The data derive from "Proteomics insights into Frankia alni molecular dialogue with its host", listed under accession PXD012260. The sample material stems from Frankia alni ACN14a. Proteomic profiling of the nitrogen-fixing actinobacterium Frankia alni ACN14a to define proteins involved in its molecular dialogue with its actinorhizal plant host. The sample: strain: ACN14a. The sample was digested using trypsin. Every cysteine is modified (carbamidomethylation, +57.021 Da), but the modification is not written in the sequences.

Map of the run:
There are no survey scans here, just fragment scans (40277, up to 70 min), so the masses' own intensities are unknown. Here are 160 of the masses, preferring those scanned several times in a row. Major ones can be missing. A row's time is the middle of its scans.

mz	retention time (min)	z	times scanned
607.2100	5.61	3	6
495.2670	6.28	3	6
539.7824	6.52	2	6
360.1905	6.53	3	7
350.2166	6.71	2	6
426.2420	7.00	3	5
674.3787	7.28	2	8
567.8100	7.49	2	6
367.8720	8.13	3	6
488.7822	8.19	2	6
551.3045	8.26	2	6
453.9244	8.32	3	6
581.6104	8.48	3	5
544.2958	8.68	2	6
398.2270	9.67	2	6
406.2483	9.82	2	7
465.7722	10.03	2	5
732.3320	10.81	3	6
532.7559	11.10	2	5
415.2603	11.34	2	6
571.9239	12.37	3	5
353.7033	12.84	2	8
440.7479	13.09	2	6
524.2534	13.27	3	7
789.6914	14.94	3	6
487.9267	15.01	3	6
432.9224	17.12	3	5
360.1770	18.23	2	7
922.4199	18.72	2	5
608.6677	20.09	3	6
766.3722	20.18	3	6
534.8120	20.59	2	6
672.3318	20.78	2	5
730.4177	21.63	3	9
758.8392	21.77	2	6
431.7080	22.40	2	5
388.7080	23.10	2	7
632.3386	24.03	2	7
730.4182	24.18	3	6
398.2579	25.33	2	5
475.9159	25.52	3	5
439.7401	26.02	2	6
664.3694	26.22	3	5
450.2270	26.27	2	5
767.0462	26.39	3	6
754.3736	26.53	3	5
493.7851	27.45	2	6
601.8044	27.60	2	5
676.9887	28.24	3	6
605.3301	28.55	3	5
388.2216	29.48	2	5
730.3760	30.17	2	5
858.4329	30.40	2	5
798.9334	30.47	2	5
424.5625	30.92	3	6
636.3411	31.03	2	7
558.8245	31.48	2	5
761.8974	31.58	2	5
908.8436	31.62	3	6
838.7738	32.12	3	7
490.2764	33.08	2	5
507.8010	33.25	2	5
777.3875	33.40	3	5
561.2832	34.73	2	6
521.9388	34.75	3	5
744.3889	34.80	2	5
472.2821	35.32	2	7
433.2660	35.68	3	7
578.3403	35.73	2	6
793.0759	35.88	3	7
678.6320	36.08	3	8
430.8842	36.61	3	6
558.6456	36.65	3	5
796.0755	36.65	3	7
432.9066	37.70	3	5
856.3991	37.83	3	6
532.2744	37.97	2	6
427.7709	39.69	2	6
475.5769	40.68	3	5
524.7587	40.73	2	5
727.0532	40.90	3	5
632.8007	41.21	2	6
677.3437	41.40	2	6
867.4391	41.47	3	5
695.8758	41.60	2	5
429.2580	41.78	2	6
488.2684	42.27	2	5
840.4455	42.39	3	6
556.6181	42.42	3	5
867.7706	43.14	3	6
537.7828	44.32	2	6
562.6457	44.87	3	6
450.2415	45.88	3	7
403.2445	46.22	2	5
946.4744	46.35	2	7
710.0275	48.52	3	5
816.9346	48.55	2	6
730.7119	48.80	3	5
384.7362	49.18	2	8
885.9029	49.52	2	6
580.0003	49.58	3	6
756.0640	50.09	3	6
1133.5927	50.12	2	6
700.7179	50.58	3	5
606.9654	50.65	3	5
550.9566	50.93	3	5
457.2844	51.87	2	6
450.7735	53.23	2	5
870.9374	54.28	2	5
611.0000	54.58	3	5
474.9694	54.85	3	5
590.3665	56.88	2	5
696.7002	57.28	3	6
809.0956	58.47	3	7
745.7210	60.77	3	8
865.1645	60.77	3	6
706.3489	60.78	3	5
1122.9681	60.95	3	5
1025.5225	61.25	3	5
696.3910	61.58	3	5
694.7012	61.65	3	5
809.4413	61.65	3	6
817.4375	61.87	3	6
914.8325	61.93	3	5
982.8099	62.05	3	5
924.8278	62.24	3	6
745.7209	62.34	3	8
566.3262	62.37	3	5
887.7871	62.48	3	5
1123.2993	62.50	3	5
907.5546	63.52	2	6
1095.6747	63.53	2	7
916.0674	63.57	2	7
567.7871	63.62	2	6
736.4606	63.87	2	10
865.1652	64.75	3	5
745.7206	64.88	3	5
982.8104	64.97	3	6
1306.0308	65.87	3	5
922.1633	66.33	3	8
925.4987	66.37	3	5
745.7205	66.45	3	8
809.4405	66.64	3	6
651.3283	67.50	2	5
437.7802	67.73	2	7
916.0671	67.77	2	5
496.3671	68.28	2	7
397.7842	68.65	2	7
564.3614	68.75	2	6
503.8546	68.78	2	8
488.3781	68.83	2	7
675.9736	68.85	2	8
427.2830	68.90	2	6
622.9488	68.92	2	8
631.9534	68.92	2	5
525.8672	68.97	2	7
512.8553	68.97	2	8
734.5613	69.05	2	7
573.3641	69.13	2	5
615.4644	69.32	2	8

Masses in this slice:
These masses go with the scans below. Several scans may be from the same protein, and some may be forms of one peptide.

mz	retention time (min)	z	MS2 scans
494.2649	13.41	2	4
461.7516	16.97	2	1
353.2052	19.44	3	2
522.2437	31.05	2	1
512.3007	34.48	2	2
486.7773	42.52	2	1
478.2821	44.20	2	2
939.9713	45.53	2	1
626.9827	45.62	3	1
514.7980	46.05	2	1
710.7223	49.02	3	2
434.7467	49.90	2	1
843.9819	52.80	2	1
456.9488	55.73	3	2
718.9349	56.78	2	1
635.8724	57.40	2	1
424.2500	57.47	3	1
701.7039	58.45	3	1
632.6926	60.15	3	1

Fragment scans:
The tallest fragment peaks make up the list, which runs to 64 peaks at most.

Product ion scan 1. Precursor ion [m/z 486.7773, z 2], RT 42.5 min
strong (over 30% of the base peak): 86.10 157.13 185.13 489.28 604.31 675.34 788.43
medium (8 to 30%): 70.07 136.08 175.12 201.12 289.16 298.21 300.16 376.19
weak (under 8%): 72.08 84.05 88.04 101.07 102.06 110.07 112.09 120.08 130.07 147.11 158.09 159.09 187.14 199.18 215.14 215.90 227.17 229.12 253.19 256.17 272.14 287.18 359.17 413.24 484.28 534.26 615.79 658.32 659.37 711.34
Peptide: ALLADLSGGR
Confidence: 0.99
From: Positive regulator of sigma-B (FRAAL1275, Q0RR85)
Ions assigned: 86.10 imm(L/I), 88.04 imm(D), 112.09 imm(R-NH3), 157.13 a2, 158.09 y1-NH3, 175.12 y1, 185.13 b2, 199.18 LL-CO internal, 201.12 LS internal, 227.17 LL internal, 229.12 DL internal, 272.14 y3-NH3, 289.16 y3, 298.21 b3, 300.16 LAD internal, 359.17 y4-NH3, 376.19 y4, 413.24 LLAD internal, 484.28 b5, 489.28 y5, 604.31 y6, 675.34 y7, 788.43 y8

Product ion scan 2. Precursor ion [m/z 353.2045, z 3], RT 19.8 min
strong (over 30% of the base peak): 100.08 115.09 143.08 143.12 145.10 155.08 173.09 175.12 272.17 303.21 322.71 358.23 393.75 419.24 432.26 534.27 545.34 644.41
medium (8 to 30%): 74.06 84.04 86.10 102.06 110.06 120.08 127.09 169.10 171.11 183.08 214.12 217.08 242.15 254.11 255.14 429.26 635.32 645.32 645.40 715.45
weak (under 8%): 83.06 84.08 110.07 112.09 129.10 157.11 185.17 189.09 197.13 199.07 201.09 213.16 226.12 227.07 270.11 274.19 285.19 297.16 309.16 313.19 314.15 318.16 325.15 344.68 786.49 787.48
Peptide: EAAAAVLEKR
Confidence: 0.99
From: Positive regulator of sigma-B (FRAAL1275, Q0RR85)
Ions assigned: 84.04 imm(E-H2O), 84.08 imm(K-NH3), 86.10 imm(L/I), 102.06 a1, 112.09 imm(R-NH3), 115.09 AA-CO internal, 143.08 AA internal, 143.12 AV-CO internal, 157.11 y1-H2O, 171.11 AV internal, 173.09 a2, 175.12 y1, 183.08 b2-H2O, 185.17 VL-CO internal, 201.09 b2, 213.16 VL internal, 214.12 AAA internal, 242.15 AAV internal, 254.11 b3-H2O, 303.21 y2, 313.19 AAAV internal, 322.71 y5^2+, 325.15 b4-H2O, 358.23 y6^2+, 393.75 y7^2+, 429.26 y8^2+, 432.26 y3, 545.34 y4, 644.41 y5, 715.45 y6, 786.49 y7

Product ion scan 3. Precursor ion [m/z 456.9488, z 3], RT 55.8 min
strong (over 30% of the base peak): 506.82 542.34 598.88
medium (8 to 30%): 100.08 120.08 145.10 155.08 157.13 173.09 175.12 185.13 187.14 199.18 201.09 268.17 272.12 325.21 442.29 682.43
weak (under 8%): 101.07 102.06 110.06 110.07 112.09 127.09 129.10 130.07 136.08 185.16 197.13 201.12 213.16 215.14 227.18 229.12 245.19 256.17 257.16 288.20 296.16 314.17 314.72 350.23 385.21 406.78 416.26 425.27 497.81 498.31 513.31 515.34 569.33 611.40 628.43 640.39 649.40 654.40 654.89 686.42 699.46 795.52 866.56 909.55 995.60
Peptide: ATLAEALALALRR
Confidence: 0.99
From: Positive regulator of sigma-B (FRAAL1275, Q0RR85)
Ions assigned: 102.06 imm(E), 112.09 imm(R-NH3), 145.10 a2, 155.08 b2-H2O, 157.13 LA-CO internal, 173.09 b2, 175.12 y1, 185.13 LA internal, 187.14 TL-CO internal, 197.13 TL-H2O internal, 201.09 AE internal, 215.14 TL internal, 256.17 ALA internal, 268.17 b3-H2O, 272.12 AEA internal, 296.16 LAE-H2O internal, 314.17 LAE internal, 314.72 y5^2+, 350.23 y6^2+, 385.21 LAEA internal, 406.78 y7^2+, 442.29 y8^2+, 497.81 y9-H2O^2+, 498.31 y4-NH3, 506.82 y9^2+, 515.34 y4, 542.34 y10^2+, 598.88 y11^2+, 611.40 y5-NH3, 628.43 y5, 640.39 y12-H2O^2+, 649.40 y12^2+, 682.43 y6-NH3, 699.46 y6, 795.52 y7-NH3, 866.56 y8-NH3, 995.60 y9-NH3

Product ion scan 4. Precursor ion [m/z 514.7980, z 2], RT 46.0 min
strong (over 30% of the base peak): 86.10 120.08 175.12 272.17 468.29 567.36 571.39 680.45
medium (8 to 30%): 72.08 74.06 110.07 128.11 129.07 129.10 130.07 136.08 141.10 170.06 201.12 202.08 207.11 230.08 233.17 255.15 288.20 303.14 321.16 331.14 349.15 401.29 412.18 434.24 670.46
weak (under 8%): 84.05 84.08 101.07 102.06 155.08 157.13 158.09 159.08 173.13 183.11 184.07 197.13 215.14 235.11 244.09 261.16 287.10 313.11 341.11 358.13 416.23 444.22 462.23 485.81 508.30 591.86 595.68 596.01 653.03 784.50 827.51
Peptide: GGSFIVPVPR
Confidence: 0.99
From: NDP-hexose 3-C-methyltransferase protein (FRAAL6253, Q0RCE9)
Ions assigned: 72.08 imm(V), 86.10 imm(L/I), 120.08 imm(F), 158.09 y1-NH3, 175.12 y1, 184.07 b3-H2O, 197.13 VP internal, 202.08 b3, 207.11 SF-CO internal, 233.17 FI-CO internal, 235.11 SF internal, 255.15 y2-NH3, 261.16 FI internal, 272.17 y2, 321.16 a4, 331.14 b4-H2O, 349.15 b4, 434.24 a5, 444.22 b5-H2O, 462.23 b5, 468.29 y4, 567.36 y5, 680.45 y6, 827.51 y7

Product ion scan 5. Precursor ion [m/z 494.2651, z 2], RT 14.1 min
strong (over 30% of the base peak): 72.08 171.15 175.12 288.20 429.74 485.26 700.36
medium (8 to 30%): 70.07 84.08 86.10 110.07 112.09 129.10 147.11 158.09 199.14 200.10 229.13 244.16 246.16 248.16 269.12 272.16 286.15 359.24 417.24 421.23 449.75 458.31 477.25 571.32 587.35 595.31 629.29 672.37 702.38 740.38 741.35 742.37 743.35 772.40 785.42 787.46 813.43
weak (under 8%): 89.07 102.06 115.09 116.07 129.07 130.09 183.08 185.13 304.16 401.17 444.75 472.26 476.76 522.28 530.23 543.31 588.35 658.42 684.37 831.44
Peptide: ERDEVLAR
Confidence: 0.99
From: Positive regulator of sigma-B (FRAAL1275, Q0RR85)
Ions assigned: 72.08 imm(V), 86.10 imm(L/I), 102.06 a1, 112.09 imm(R-NH3), 158.09 y1-NH3, 175.12 y1, 185.13 LA internal, 229.13 y2-NH3, 246.16 y2, 269.12 b2-NH3, 286.15 b2, 359.24 y3, 401.17 b3, 421.23 y7-NH3^2+, 429.74 y7^2+, 458.31 y4, 485.26 precursor-H2O^2+, 530.23 b4, 587.35 y5, 629.29 b5, 684.37 y6-H2O, 702.38 y6, 742.37 b6, 785.42 a7, 813.43 b7

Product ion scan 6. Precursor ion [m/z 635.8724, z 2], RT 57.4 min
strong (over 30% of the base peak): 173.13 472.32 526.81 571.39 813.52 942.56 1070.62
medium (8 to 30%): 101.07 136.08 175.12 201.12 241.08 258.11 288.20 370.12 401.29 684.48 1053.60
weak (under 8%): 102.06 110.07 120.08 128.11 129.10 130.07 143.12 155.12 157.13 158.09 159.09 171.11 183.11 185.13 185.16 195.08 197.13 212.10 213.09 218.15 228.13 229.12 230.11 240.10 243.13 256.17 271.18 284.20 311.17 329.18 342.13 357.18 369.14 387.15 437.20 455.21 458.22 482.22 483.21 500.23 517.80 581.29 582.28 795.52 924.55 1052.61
Peptide: TVQEELVALLR
Confidence: 0.99
From: NDP-hexose 3-C-methyltransferase protein (FRAAL6253, Q0RCE9)
Ions assigned: 101.07 imm(Q), 102.06 imm(E), 143.12 VA-CO internal, 157.13 AL-CO internal, 158.09 y1-NH3, 171.11 VA internal, 173.13 a2, 175.12 y1, 183.11 b2-H2O, 185.13 AL internal, 201.12 b2, 228.13 VQ internal, 230.11 QE-CO internal, 240.10 QE-H2O internal, 243.13 EL internal, 258.11 QE internal, 271.18 y2-NH3, 284.20 LVA internal, 288.20 y2, 311.17 b3-H2O, 329.18 b3, 357.18 VQE internal, 369.14 QEE-H2O internal, 387.15 QEE internal, 401.29 y3, 458.22 b4, 472.32 y4, 500.23 QEEL internal, 526.81 y9-H2O^2+, 571.39 y5, 684.48 y6, 813.52 y7, 924.55 y8-H2O, 942.56 y8, 1052.61 y9-H2O, 1053.60 y9-NH3, 1070.62 y9

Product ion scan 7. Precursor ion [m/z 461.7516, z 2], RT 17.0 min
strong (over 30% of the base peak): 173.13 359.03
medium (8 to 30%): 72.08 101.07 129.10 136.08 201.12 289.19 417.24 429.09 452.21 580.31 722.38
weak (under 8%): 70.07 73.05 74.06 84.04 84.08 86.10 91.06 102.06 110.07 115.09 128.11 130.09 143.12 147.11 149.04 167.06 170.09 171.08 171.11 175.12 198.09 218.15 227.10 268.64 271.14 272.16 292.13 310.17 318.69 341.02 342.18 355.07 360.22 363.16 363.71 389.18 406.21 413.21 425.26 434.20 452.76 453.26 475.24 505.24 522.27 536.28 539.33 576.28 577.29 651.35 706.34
Peptide: TVAAYGAAAK
Confidence: 0.99
From: NDP-hexose 3-C-methyltransferase protein (FRAAL6253, Q0RCE9)
Ions assigned: 72.08 imm(V), 74.06 a1, 84.08 imm(K-NH3), 129.10 y1-H2O, 130.09 y1-NH3, 136.08 imm(Y), 143.12 VA-CO internal, 147.11 y1, 171.11 VA internal, 173.13 a2, 201.12 b2, 218.15 y2, 271.14 GAAA internal, 272.16 b3, 289.19 y3, 292.13 AYG internal, 360.22 y4, 363.16 AAYG internal, 417.24 y5, 580.31 y6, 651.35 y7, 722.38 y8

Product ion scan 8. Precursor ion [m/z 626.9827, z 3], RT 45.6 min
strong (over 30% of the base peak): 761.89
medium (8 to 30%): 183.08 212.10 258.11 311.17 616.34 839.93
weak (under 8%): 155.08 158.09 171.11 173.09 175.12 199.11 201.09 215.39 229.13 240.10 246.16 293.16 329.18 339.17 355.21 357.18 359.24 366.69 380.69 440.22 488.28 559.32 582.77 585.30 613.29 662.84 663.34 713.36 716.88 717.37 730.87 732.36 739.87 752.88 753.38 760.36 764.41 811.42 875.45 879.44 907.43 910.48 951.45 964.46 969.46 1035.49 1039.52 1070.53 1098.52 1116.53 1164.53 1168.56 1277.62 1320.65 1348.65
Peptide: EAGVPTREEFFGAELAR
Confidence: 0.99
From: NDP-hexose 3-C-methyltransferase protein (FRAAL6253, Q0RCE9)
Ions assigned: 158.09 y1-NH3, 171.11 PT-CO internal, 173.09 a2, 175.12 y1, 183.08 b2-H2O, 199.11 PT internal, 201.09 b2, 229.13 y2-NH3, 240.10 b3-H2O, 246.16 y2, 258.11 b3, 329.18 a4, 339.17 b4-H2O, 355.21 PTR internal, 357.18 b4, 359.24 y3, 488.28 y4, 559.32 y5, 613.29 PTREE internal, 616.34 y6, 662.84 y11^2+, 663.34 y11^2+ M+1, 713.36 y12^2+, 752.88 y13-H2O^2+, 753.38 y13-NH3^2+, 760.36 PTREEF internal, 761.89 y13^2+, 811.42 y14^2+, 839.93 y15^2+, 875.45 y16^2+, 910.48 y8, 951.45 b9-H2O, 969.46 b9, 1039.52 y9, 1098.52 b10-H2O, 1116.53 b10, 1168.56 y10

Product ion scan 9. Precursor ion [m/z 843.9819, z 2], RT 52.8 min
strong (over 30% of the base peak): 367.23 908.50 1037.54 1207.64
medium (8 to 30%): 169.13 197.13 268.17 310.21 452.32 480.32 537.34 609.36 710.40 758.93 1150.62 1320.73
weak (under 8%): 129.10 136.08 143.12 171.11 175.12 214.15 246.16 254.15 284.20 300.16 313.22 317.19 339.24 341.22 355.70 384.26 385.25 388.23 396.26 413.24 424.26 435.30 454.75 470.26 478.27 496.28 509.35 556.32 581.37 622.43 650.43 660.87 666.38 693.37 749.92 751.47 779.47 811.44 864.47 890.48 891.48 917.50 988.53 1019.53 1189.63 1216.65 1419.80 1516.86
Peptide: GIPVLGIEPTPGPAAAAR
Confidence: 0.99
From: NDP-hexose 3-C-methyltransferase protein (FRAAL6253, Q0RCE9)
Ions assigned: 143.12 a2, 169.13 PV-CO internal, 171.11 b2, 175.12 y1, 197.13 PV internal, 246.16 y2, 268.17 b3, 284.20 LGI internal, 300.16 GIE internal, 310.21 IPV internal, 317.19 y3, 339.24 a4, 367.23 b4, 388.23 y4, 413.24 LGIE internal, 452.32 a5, 454.75 y10^2+, 480.32 b5, 509.35 a6, 537.34 b6, 556.32 y6, 609.36 PVLGIE internal, 622.43 a7, 650.43 b7, 660.87 y14^2+, 693.37 y8-NH3, 710.40 y8, 749.92 y16-H2O^2+, 751.47 a8, 758.93 y16^2+, 779.47 b8, 811.44 y9, 890.48 y10-H2O, 891.48 y10-NH3, 908.50 y10, 1019.53 y11-H2O, 1037.54 y11, 1150.62 y12, 1189.63 y13-H2O, 1207.64 y13, 1320.73 y14, 1419.80 y15, 1516.86 y16

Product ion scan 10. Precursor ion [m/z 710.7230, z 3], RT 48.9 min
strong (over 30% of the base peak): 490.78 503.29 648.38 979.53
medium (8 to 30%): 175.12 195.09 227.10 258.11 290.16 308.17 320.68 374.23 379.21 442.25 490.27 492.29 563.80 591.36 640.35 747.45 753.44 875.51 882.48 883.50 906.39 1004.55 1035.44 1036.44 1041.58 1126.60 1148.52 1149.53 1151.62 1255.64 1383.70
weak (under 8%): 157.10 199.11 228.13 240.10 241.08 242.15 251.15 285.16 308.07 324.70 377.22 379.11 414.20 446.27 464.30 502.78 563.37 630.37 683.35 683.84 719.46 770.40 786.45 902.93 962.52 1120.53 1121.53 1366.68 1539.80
Peptide: HGLALVGVQEFPELHGGTLR
Confidence: 0.99
From: NDP-hexose 3-C-methyltransferase protein (FRAAL6253, Q0RCE9)
Ions assigned: 157.10 VG internal, 175.12 y1, 195.09 b2, 199.11 PE-CO internal, 227.10 PE internal, 228.13 VQ internal, 240.10 QE-H2O internal, 242.15 GLA internal, 251.15 LH internal, 258.11 QE internal, 285.16 GVQ internal, 290.16 b3-H2O, 308.17 b3, 320.68 y6^2+, 324.70 b7^2+, 374.23 b8^2+, 377.22 y7^2+, 379.21 b4, 414.20 GVQE internal, 446.27 y4, 464.30 a5, 490.27 y9^2+, 492.29 b5, 502.78 b10^2+, 503.29 y5, 563.37 a6, 563.80 y10^2+, 591.36 b6, 630.37 b7-H2O, 640.35 y6, 648.38 b7, 683.35 y12-H2O^2+, 683.84 y12-NH3^2+, 719.46 a8, 747.45 b8, 753.44 y7, 770.40 y14^2+, 875.51 b9, 882.48 y8, 979.53 y9, 1004.55 b10, 1126.60 y10, 1151.62 b11, 1255.64 y11, 1366.68 y12-NH3, 1383.70 y12, 1539.80 y14
Apparently also in the isolation window: VFSREDGDELPPGVNELVR (3+, m/z 710.03): 786.45 y7, 883.50 y8, 906.39 b8, 1035.44 b9, 1148.52 b10

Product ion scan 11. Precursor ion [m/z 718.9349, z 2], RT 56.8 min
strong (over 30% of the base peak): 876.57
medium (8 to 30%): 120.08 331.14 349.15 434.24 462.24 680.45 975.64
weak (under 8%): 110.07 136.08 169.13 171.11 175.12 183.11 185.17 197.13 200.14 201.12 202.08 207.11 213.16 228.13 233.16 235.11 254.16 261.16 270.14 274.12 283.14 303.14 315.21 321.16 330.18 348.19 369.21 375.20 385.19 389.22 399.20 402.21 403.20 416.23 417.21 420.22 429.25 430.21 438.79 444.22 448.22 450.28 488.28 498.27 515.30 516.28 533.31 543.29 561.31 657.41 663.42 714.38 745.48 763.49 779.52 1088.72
Compared with scan 4, this peptide measures about 408.27 Da heavier. The peaks in common include that scan's b3, b4 and b5. Shifted by that mass: scan 4's y2 to 680.45 (y6 here), y4 to 876.57 (y8 here), y5 to 975.64 (y9 here), y6 to 1088.72 (y10 here).
Peptide: GGSFIVPVPRPVVL
Confidence: 0.90
From: NDP-hexose 3-C-methyltransferase protein (FRAAL6253, Q0RCE9)
Ions assigned: 120.08 imm(F), 169.13 VP-CO internal, 197.13 VP internal, 202.08 b3, 207.11 SF-CO internal, 213.16 y2-H2O, 233.16 FI-CO internal, 235.11 SF internal, 254.16 PR internal, 261.16 FI internal, 321.16 a4, 330.18 SFI-H2O internal, 331.14 b4-H2O, 348.19 SFI internal, 349.15 b4, 434.24 a5, 438.79 y8^2+, 444.22 b5-H2O, 450.28 PVPR internal, 462.24 b5, 533.31 a6, 543.29 b6-H2O, 561.31 b6, 663.42 y6-NH3, 680.45 y6, 779.52 y7, 876.57 y8, 975.64 y9, 1088.72 y10

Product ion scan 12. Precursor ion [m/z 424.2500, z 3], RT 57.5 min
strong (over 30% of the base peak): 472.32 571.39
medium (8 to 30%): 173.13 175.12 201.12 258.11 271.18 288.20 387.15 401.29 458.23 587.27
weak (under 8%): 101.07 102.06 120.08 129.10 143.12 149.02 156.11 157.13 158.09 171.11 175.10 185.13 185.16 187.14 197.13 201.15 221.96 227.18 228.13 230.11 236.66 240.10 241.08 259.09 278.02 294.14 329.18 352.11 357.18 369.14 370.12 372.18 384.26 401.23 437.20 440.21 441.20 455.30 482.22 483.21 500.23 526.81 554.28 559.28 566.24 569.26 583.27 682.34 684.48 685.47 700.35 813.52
The same neutral mass as scan 6, at another charge and at about the same time. The peaks in common include scan 6's b4, y1, y2, y3, y4, y5, y6 and y7.
Peptide: TVQEELVALLR
Confidence: 0.99
From: NDP-hexose 3-C-methyltransferase protein (FRAAL6253, Q0RCE9)
Ions assigned: 101.07 imm(Q), 102.06 imm(E), 143.12 VA-CO internal, 157.13 AL-CO internal, 158.09 y1-NH3, 171.11 VA internal, 173.13 a2, 175.12 y1, 185.13 AL internal, 201.12 b2, 201.15 y3^2+, 227.18 LL internal, 228.13 VQ internal, 230.11 QE-CO internal, 236.66 y4^2+, 240.10 QE-H2O internal, 241.08 EE-H2O internal, 258.11 QE internal, 259.09 EE internal, 271.18 y2-NH3, 288.20 y2, 329.18 b3, 357.18 VQE internal, 369.14 QEE-H2O internal, 372.18 EEL internal, 384.26 y3-NH3, 387.15 QEE internal, 401.29 y3, 440.21 b4-H2O, 441.20 b4-NH3, 455.30 y4-NH3, 458.23 b4, 472.32 y4, 500.23 QEEL internal, 526.81 y9-H2O^2+, 559.28 a5, 569.26 b5-H2O, 571.39 y5, 587.27 b5, 682.34 b6-H2O, 684.48 y6, 700.35 b6, 813.52 y7

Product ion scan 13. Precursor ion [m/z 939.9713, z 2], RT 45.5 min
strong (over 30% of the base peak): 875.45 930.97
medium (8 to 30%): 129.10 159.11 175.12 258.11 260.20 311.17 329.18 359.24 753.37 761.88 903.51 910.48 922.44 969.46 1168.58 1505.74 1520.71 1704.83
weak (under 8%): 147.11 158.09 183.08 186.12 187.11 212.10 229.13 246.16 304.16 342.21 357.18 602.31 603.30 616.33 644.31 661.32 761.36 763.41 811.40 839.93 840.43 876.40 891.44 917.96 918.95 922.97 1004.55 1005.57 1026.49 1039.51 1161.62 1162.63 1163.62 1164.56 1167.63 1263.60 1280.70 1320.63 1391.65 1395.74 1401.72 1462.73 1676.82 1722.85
Same neutral mass as scan 8, in a different charge state and at about the same time. Shared peaks include scan 8's y3, y6, y8, y9, y10, y13^2+, y15^2+ and y16^2+.
Peptide: EAGVPTREEFFGAELAR
Confidence: 0.99
From: NDP-hexose 3-C-methyltransferase protein (FRAAL6253, Q0RCE9)
Ions assigned: 158.09 y1-NH3, 175.12 y1, 183.08 b2-H2O, 229.13 y2-NH3, 246.16 y2, 258.11 b3, 329.18 a4, 342.21 y3-NH3, 357.18 b4, 359.24 y3, 616.33 y6, 753.37 y13-NH3^2+, 761.88 y13^2+, 763.41 y7, 839.93 y15^2+, 840.43 b8, 875.45 y16^2+, 910.48 y8, 930.97 precursor-H2O^2+, 969.46 b9, 1039.51 y9, 1168.58 y10, 1263.60 b11, 1320.63 b12, 1391.65 b13, 1505.74 y13-NH3, 1520.71 b14, 1676.82 a16, 1704.83 b16

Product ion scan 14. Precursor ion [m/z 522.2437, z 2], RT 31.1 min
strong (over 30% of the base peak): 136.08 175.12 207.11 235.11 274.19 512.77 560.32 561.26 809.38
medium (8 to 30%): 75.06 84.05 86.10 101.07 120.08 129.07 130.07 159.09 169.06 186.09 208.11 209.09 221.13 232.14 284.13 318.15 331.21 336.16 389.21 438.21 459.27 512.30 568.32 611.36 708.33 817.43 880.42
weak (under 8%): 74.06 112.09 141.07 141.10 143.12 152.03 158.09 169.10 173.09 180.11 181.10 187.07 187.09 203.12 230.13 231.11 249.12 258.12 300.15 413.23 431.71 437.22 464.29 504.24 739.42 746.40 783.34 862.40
Peptide: YATFGDDVR
Confidence: 0.99
From: NDP-hexose 3-C-methyltransferase protein (FRAAL6253, Q0RCE9)
Ions assigned: 74.06 imm(T), 112.09 imm(R-NH3), 120.08 imm(F), 136.08 imm(Y), 158.09 y1-NH3, 173.09 AT internal, 175.12 y1, 207.11 a2, 221.13 TF-CO internal, 231.11 TF-H2O internal, 235.11 b2, 249.12 TF internal, 274.19 y2, 318.15 b3-H2O, 336.16 b3, 389.21 y3, 431.71 y8-H2O^2+, 504.24 y4, 708.33 y6, 809.38 y7, 862.40 y8-H2O, 880.42 y8
Apparently also in the isolation window: GQGADPADLQVVTHR (3+, m/z 521.93): 186.09 b2, 413.23 y3, 512.30 y4, 611.36 y5, 739.42 y6

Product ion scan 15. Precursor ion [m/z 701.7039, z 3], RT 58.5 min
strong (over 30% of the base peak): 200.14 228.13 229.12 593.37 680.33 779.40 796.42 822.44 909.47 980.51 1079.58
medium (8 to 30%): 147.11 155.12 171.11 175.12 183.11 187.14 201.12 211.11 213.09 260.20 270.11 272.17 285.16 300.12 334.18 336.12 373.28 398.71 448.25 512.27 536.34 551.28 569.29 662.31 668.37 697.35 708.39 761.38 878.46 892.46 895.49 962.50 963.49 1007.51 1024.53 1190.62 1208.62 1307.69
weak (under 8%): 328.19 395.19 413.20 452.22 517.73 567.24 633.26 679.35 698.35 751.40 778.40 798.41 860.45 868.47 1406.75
Peptide: NLGPDSLVVEVASNDGYLLK
Confidence: 0.99
From: NDP-hexose 3-C-methyltransferase protein (FRAAL6253, Q0RCE9)
Ions assigned: 147.11 y1, 171.11 LG internal, 183.11 SL-H2O internal, 187.14 y3^2+, 200.14 a2, 201.12 SL internal, 211.11 b2-NH3, 213.09 PD internal, 228.13 b2, 229.12 VE internal, 260.20 y2, 270.11 GPD internal, 285.16 b3, 300.12 PDS internal, 328.19 VVE internal, 334.18 GYL internal, 336.12 DGY internal, 373.28 y3, 413.20 PDSL internal, 512.27 PDSLV internal, 536.34 y4, 567.24 b6-NH3, 593.37 y5, 680.33 b7-NH3, 697.35 b7, 708.39 y6, 778.40 b8-H2O, 779.40 b8-NH3, 796.42 b8, 822.44 y7, 878.46 b9-NH3, 895.49 b9, 909.47 y8, 962.50 y9-H2O, 963.49 y9-NH3, 980.51 y9, 1007.51 b10-NH3, 1024.53 b10, 1079.58 y10, 1190.62 y11-H2O, 1208.62 y11, 1307.69 y12, 1406.75 y13

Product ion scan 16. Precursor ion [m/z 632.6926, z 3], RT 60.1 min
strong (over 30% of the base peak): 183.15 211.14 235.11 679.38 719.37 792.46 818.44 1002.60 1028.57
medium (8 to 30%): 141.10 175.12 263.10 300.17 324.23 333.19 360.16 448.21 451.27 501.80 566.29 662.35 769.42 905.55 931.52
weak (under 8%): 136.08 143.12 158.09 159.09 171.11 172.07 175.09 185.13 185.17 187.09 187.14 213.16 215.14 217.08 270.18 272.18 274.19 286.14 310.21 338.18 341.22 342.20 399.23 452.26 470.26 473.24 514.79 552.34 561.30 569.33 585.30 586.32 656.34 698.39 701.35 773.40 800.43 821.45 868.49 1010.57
Peptide: LWEGVLAVPLVGTLDSAR
Confidence: 0.99
From: Positive regulator of sigma-B (FRAAL1275, Q0RR85)
Ions assigned: 158.09 y1-NH3, 159.09 imm(W), 175.12 y1, 270.18 GVL internal, 272.18 a2, 286.14 EGV internal, 300.17 b2, 310.21 VPL internal, 333.19 y3, 341.22 GVLA internal, 399.23 EGVL internal, 448.21 y4, 514.79 y10^2+, 561.30 y5, 585.30 b5, 662.35 y6, 698.39 b6, 701.35 y7-H2O, 719.37 y7, 769.42 b7, 800.43 y8-H2O, 818.44 y8, 868.49 b8, 931.52 y9, 1010.57 y10-H2O, 1028.57 y10
Apparently also in the isolation window: DFPILIDLYR (2+, m/z 632.85): 263.10 b2, 338.18 y2, 360.16 b3, 451.27 y3, 473.24 b4, 566.29 y4, 586.32 b5, 679.38 y5, 792.46 y6, 905.55 y7, 1002.60 y8

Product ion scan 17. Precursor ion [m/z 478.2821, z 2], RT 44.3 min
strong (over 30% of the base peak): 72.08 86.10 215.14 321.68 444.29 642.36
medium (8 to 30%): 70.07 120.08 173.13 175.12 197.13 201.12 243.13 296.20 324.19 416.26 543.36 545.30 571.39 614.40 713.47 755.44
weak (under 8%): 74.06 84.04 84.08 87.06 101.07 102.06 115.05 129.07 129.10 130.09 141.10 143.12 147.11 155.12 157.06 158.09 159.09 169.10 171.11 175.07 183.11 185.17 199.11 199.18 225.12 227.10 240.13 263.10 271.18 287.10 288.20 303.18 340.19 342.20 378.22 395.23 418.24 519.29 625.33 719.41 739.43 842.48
Peptide: LSLPELQR
Confidence: 0.99
From: Positive regulator of sigma-B (FRAAL1275, Q0RR85)
Ions assigned: 70.07 imm(P), 84.04 imm(E-H2O), 86.10 imm(L/I), 101.07 imm(Q), 102.06 imm(E), 158.09 y1-NH3, 173.13 a2, 175.12 y1, 183.11 b2-H2O, 199.11 PE-CO internal, 201.12 b2, 227.10 PE internal, 296.20 b3-H2O, 303.18 y2, 321.68 y5^2+, 340.19 LPE internal, 378.22 y6^2+, 416.26 y3, 545.30 y4, 625.33 y5-NH3, 642.36 y5, 755.44 y6, 842.48 y7
Apparently also in the isolation window: EIVAVGVLR (2+, m/z 478.30): 243.13 b2, 288.20 y2, 342.20 b3, 444.29 y4, 543.36 y5, 614.40 y6, 713.47 y7

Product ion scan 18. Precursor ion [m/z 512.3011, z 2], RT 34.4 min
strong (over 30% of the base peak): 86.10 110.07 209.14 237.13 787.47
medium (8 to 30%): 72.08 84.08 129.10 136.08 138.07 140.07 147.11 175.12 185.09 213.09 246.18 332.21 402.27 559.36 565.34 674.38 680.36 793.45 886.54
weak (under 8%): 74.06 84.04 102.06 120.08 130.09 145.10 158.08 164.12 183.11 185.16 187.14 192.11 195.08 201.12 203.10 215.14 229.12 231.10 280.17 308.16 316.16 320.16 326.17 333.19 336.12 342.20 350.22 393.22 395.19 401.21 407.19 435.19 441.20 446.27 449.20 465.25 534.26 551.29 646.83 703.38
Peptide: HVIDLIASR
Confidence: 0.99
From: NDP-hexose 3-C-methyltransferase protein (FRAAL6253, Q0RCE9)
Ions assigned: 72.08 imm(V), 86.10 imm(L/I), 110.07 imm(H), 175.12 y1, 201.12 ID-CO internal, 209.14 a2, 229.12 ID internal, 237.13 b2, 316.16 y3-NH3, 332.21 b3-H2O, 333.19 y3, 342.20 IDL internal, 350.22 b3, 446.27 y4, 465.25 b4, 559.36 y5, 674.38 y6, 787.47 y7, 886.54 y8
Apparently also in the isolation window: ETLDYGVVK (2+, m/z 512.27): 147.11 y1, 231.10 b2, 246.18 y2, 402.27 y4, 565.34 y5, 680.36 y6, 793.45 y7

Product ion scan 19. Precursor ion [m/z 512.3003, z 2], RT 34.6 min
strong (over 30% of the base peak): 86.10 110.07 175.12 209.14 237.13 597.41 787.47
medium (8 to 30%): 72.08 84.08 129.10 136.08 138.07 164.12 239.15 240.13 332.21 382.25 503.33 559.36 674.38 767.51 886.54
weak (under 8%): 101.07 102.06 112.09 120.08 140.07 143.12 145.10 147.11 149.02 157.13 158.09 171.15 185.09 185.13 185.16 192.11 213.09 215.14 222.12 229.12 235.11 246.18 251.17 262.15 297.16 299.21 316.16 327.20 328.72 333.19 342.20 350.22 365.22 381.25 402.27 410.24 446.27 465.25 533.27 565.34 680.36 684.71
Same precursor as scan 18 and at about the same time. Recurring here: that scan's b4, y1, y3, y4, y5, y6, y7 and y8.
Peptide: HVIDLIASR
Confidence: 0.99
From: NDP-hexose 3-C-methyltransferase protein (FRAAL6253, Q0RCE9)
Ions assigned: 72.08 imm(V), 86.10 imm(L/I), 110.07 imm(H), 112.09 imm(R-NH3), 157.13 IA-CO internal, 158.09 y1-NH3, 175.12 y1, 185.13 IA internal, 209.14 a2, 229.12 ID internal, 237.13 b2, 262.15 y2, 316.16 y3-NH3, 332.21 b3-H2O, 333.19 y3, 342.20 IDL internal, 350.22 b3, 446.27 y4, 465.25 b4, 559.36 y5, 674.38 y6, 787.47 y7, 886.54 y8

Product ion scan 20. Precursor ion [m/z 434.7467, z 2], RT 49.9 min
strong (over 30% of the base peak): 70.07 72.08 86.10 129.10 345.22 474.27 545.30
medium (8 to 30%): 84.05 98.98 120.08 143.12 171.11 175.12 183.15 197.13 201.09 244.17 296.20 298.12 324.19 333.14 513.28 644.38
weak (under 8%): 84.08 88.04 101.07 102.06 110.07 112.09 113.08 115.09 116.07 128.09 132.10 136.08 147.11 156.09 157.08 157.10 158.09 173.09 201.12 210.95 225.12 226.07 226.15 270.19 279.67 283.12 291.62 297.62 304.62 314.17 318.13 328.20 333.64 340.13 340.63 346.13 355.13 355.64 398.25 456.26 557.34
Peptide: [Gln->pyro-Glu]-QLVAEGLR
Confidence: 0.99
From: NDP-hexose 3-C-methyltransferase protein (FRAAL6253, Q0RCE9)
Ions assigned: 72.08 imm(V), 84.05 a1, 86.10 imm(L/I), 101.07 imm(Q), 102.06 imm(E), 112.09 imm(R-NH3), 143.12 VA-CO internal, 158.09 y1-NH3, 171.11 VA internal, 173.09 AE-CO internal, 175.12 y1, 197.13 a2, 201.09 AE internal, 225.12 b2, 270.19 y2-H2O, 296.20 a3, 324.19 b3, 328.20 y3-NH3, 345.22 y3, 456.26 y4-H2O, 474.27 y4, 545.30 y5, 644.38 y6

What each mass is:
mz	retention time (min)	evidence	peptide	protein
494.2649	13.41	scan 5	ERDEVLAR	Positive regulator of sigma-B (Q0RR85)
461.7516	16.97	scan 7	TVAAYGAAAK	NDP-hexose 3-C-methyltransferase protein (Q0RCE9)
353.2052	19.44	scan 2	EAAAAVLEKR	Positive regulator of sigma-B (Q0RR85)
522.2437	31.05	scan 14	YATFGDDVR	NDP-hexose 3-C-methyltransferase protein (Q0RCE9)
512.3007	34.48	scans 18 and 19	HVIDLIASR	NDP-hexose 3-C-methyltransferase protein (Q0RCE9)
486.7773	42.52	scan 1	ALLADLSGGR	Positive regulator of sigma-B (Q0RR85)
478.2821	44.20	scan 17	LSLPELQR	Positive regulator of sigma-B (Q0RR85)
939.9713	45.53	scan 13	EAGVPTREEFFGAELAR	NDP-hexose 3-C-methyltransferase protein (Q0RCE9)
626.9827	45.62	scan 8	EAGVPTREEFFGAELAR	NDP-hexose 3-C-methyltransferase protein (Q0RCE9)
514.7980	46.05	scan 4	GGSFIVPVPR	NDP-hexose 3-C-methyltransferase protein (Q0RCE9)
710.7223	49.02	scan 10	HGLALVGVQEFPELHGGTLR	NDP-hexose 3-C-methyltransferase protein (Q0RCE9)
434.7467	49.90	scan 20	[Gln->pyro-Glu]-QLVAEGLR	NDP-hexose 3-C-methyltransferase protein (Q0RCE9)
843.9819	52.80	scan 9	GIPVLGIEPTPGPAAAAR	NDP-hexose 3-C-methyltransferase protein (Q0RCE9)
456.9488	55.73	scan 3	ATLAEALALALRR	Positive regulator of sigma-B (Q0RR85)
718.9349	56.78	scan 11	GGSFIVPVPRPVVL	NDP-hexose 3-C-methyltransferase protein (Q0RCE9)
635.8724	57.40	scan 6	TVQEELVALLR	NDP-hexose 3-C-methyltransferase protein (Q0RCE9)
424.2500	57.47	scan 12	TVQEELVALLR	NDP-hexose 3-C-methyltransferase protein (Q0RCE9)
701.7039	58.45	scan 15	NLGPDSLVVEVASNDGYLLK	NDP-hexose 3-C-methyltransferase protein (Q0RCE9)
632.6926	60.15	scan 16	LWEGVLAVPLVGTLDSAR	Positive regulator of sigma-B (Q0RR85)

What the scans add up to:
- Scans 1, 2, 3, 5, 16 and 17: 6 peptides of Positive regulator of sigma-B (FRAAL1275, Q0RR85). These scans cover residues 18-25, 38-45, 75-84, 103-112, 162-179 and 258-270 of its 285 residues.
- Scans 4, 6, 7, 8, 9, 10, 11, 12, 13, 14, 15, 18, 19 and 20: 11 peptides of NDP-hexose 3-C-methyltransferase protein (FRAAL6253, Q0RCE9). These scans cover residues 117-145, 151-193, 265-284, 317-336, 344-353 and 426-439 of its 439 residues.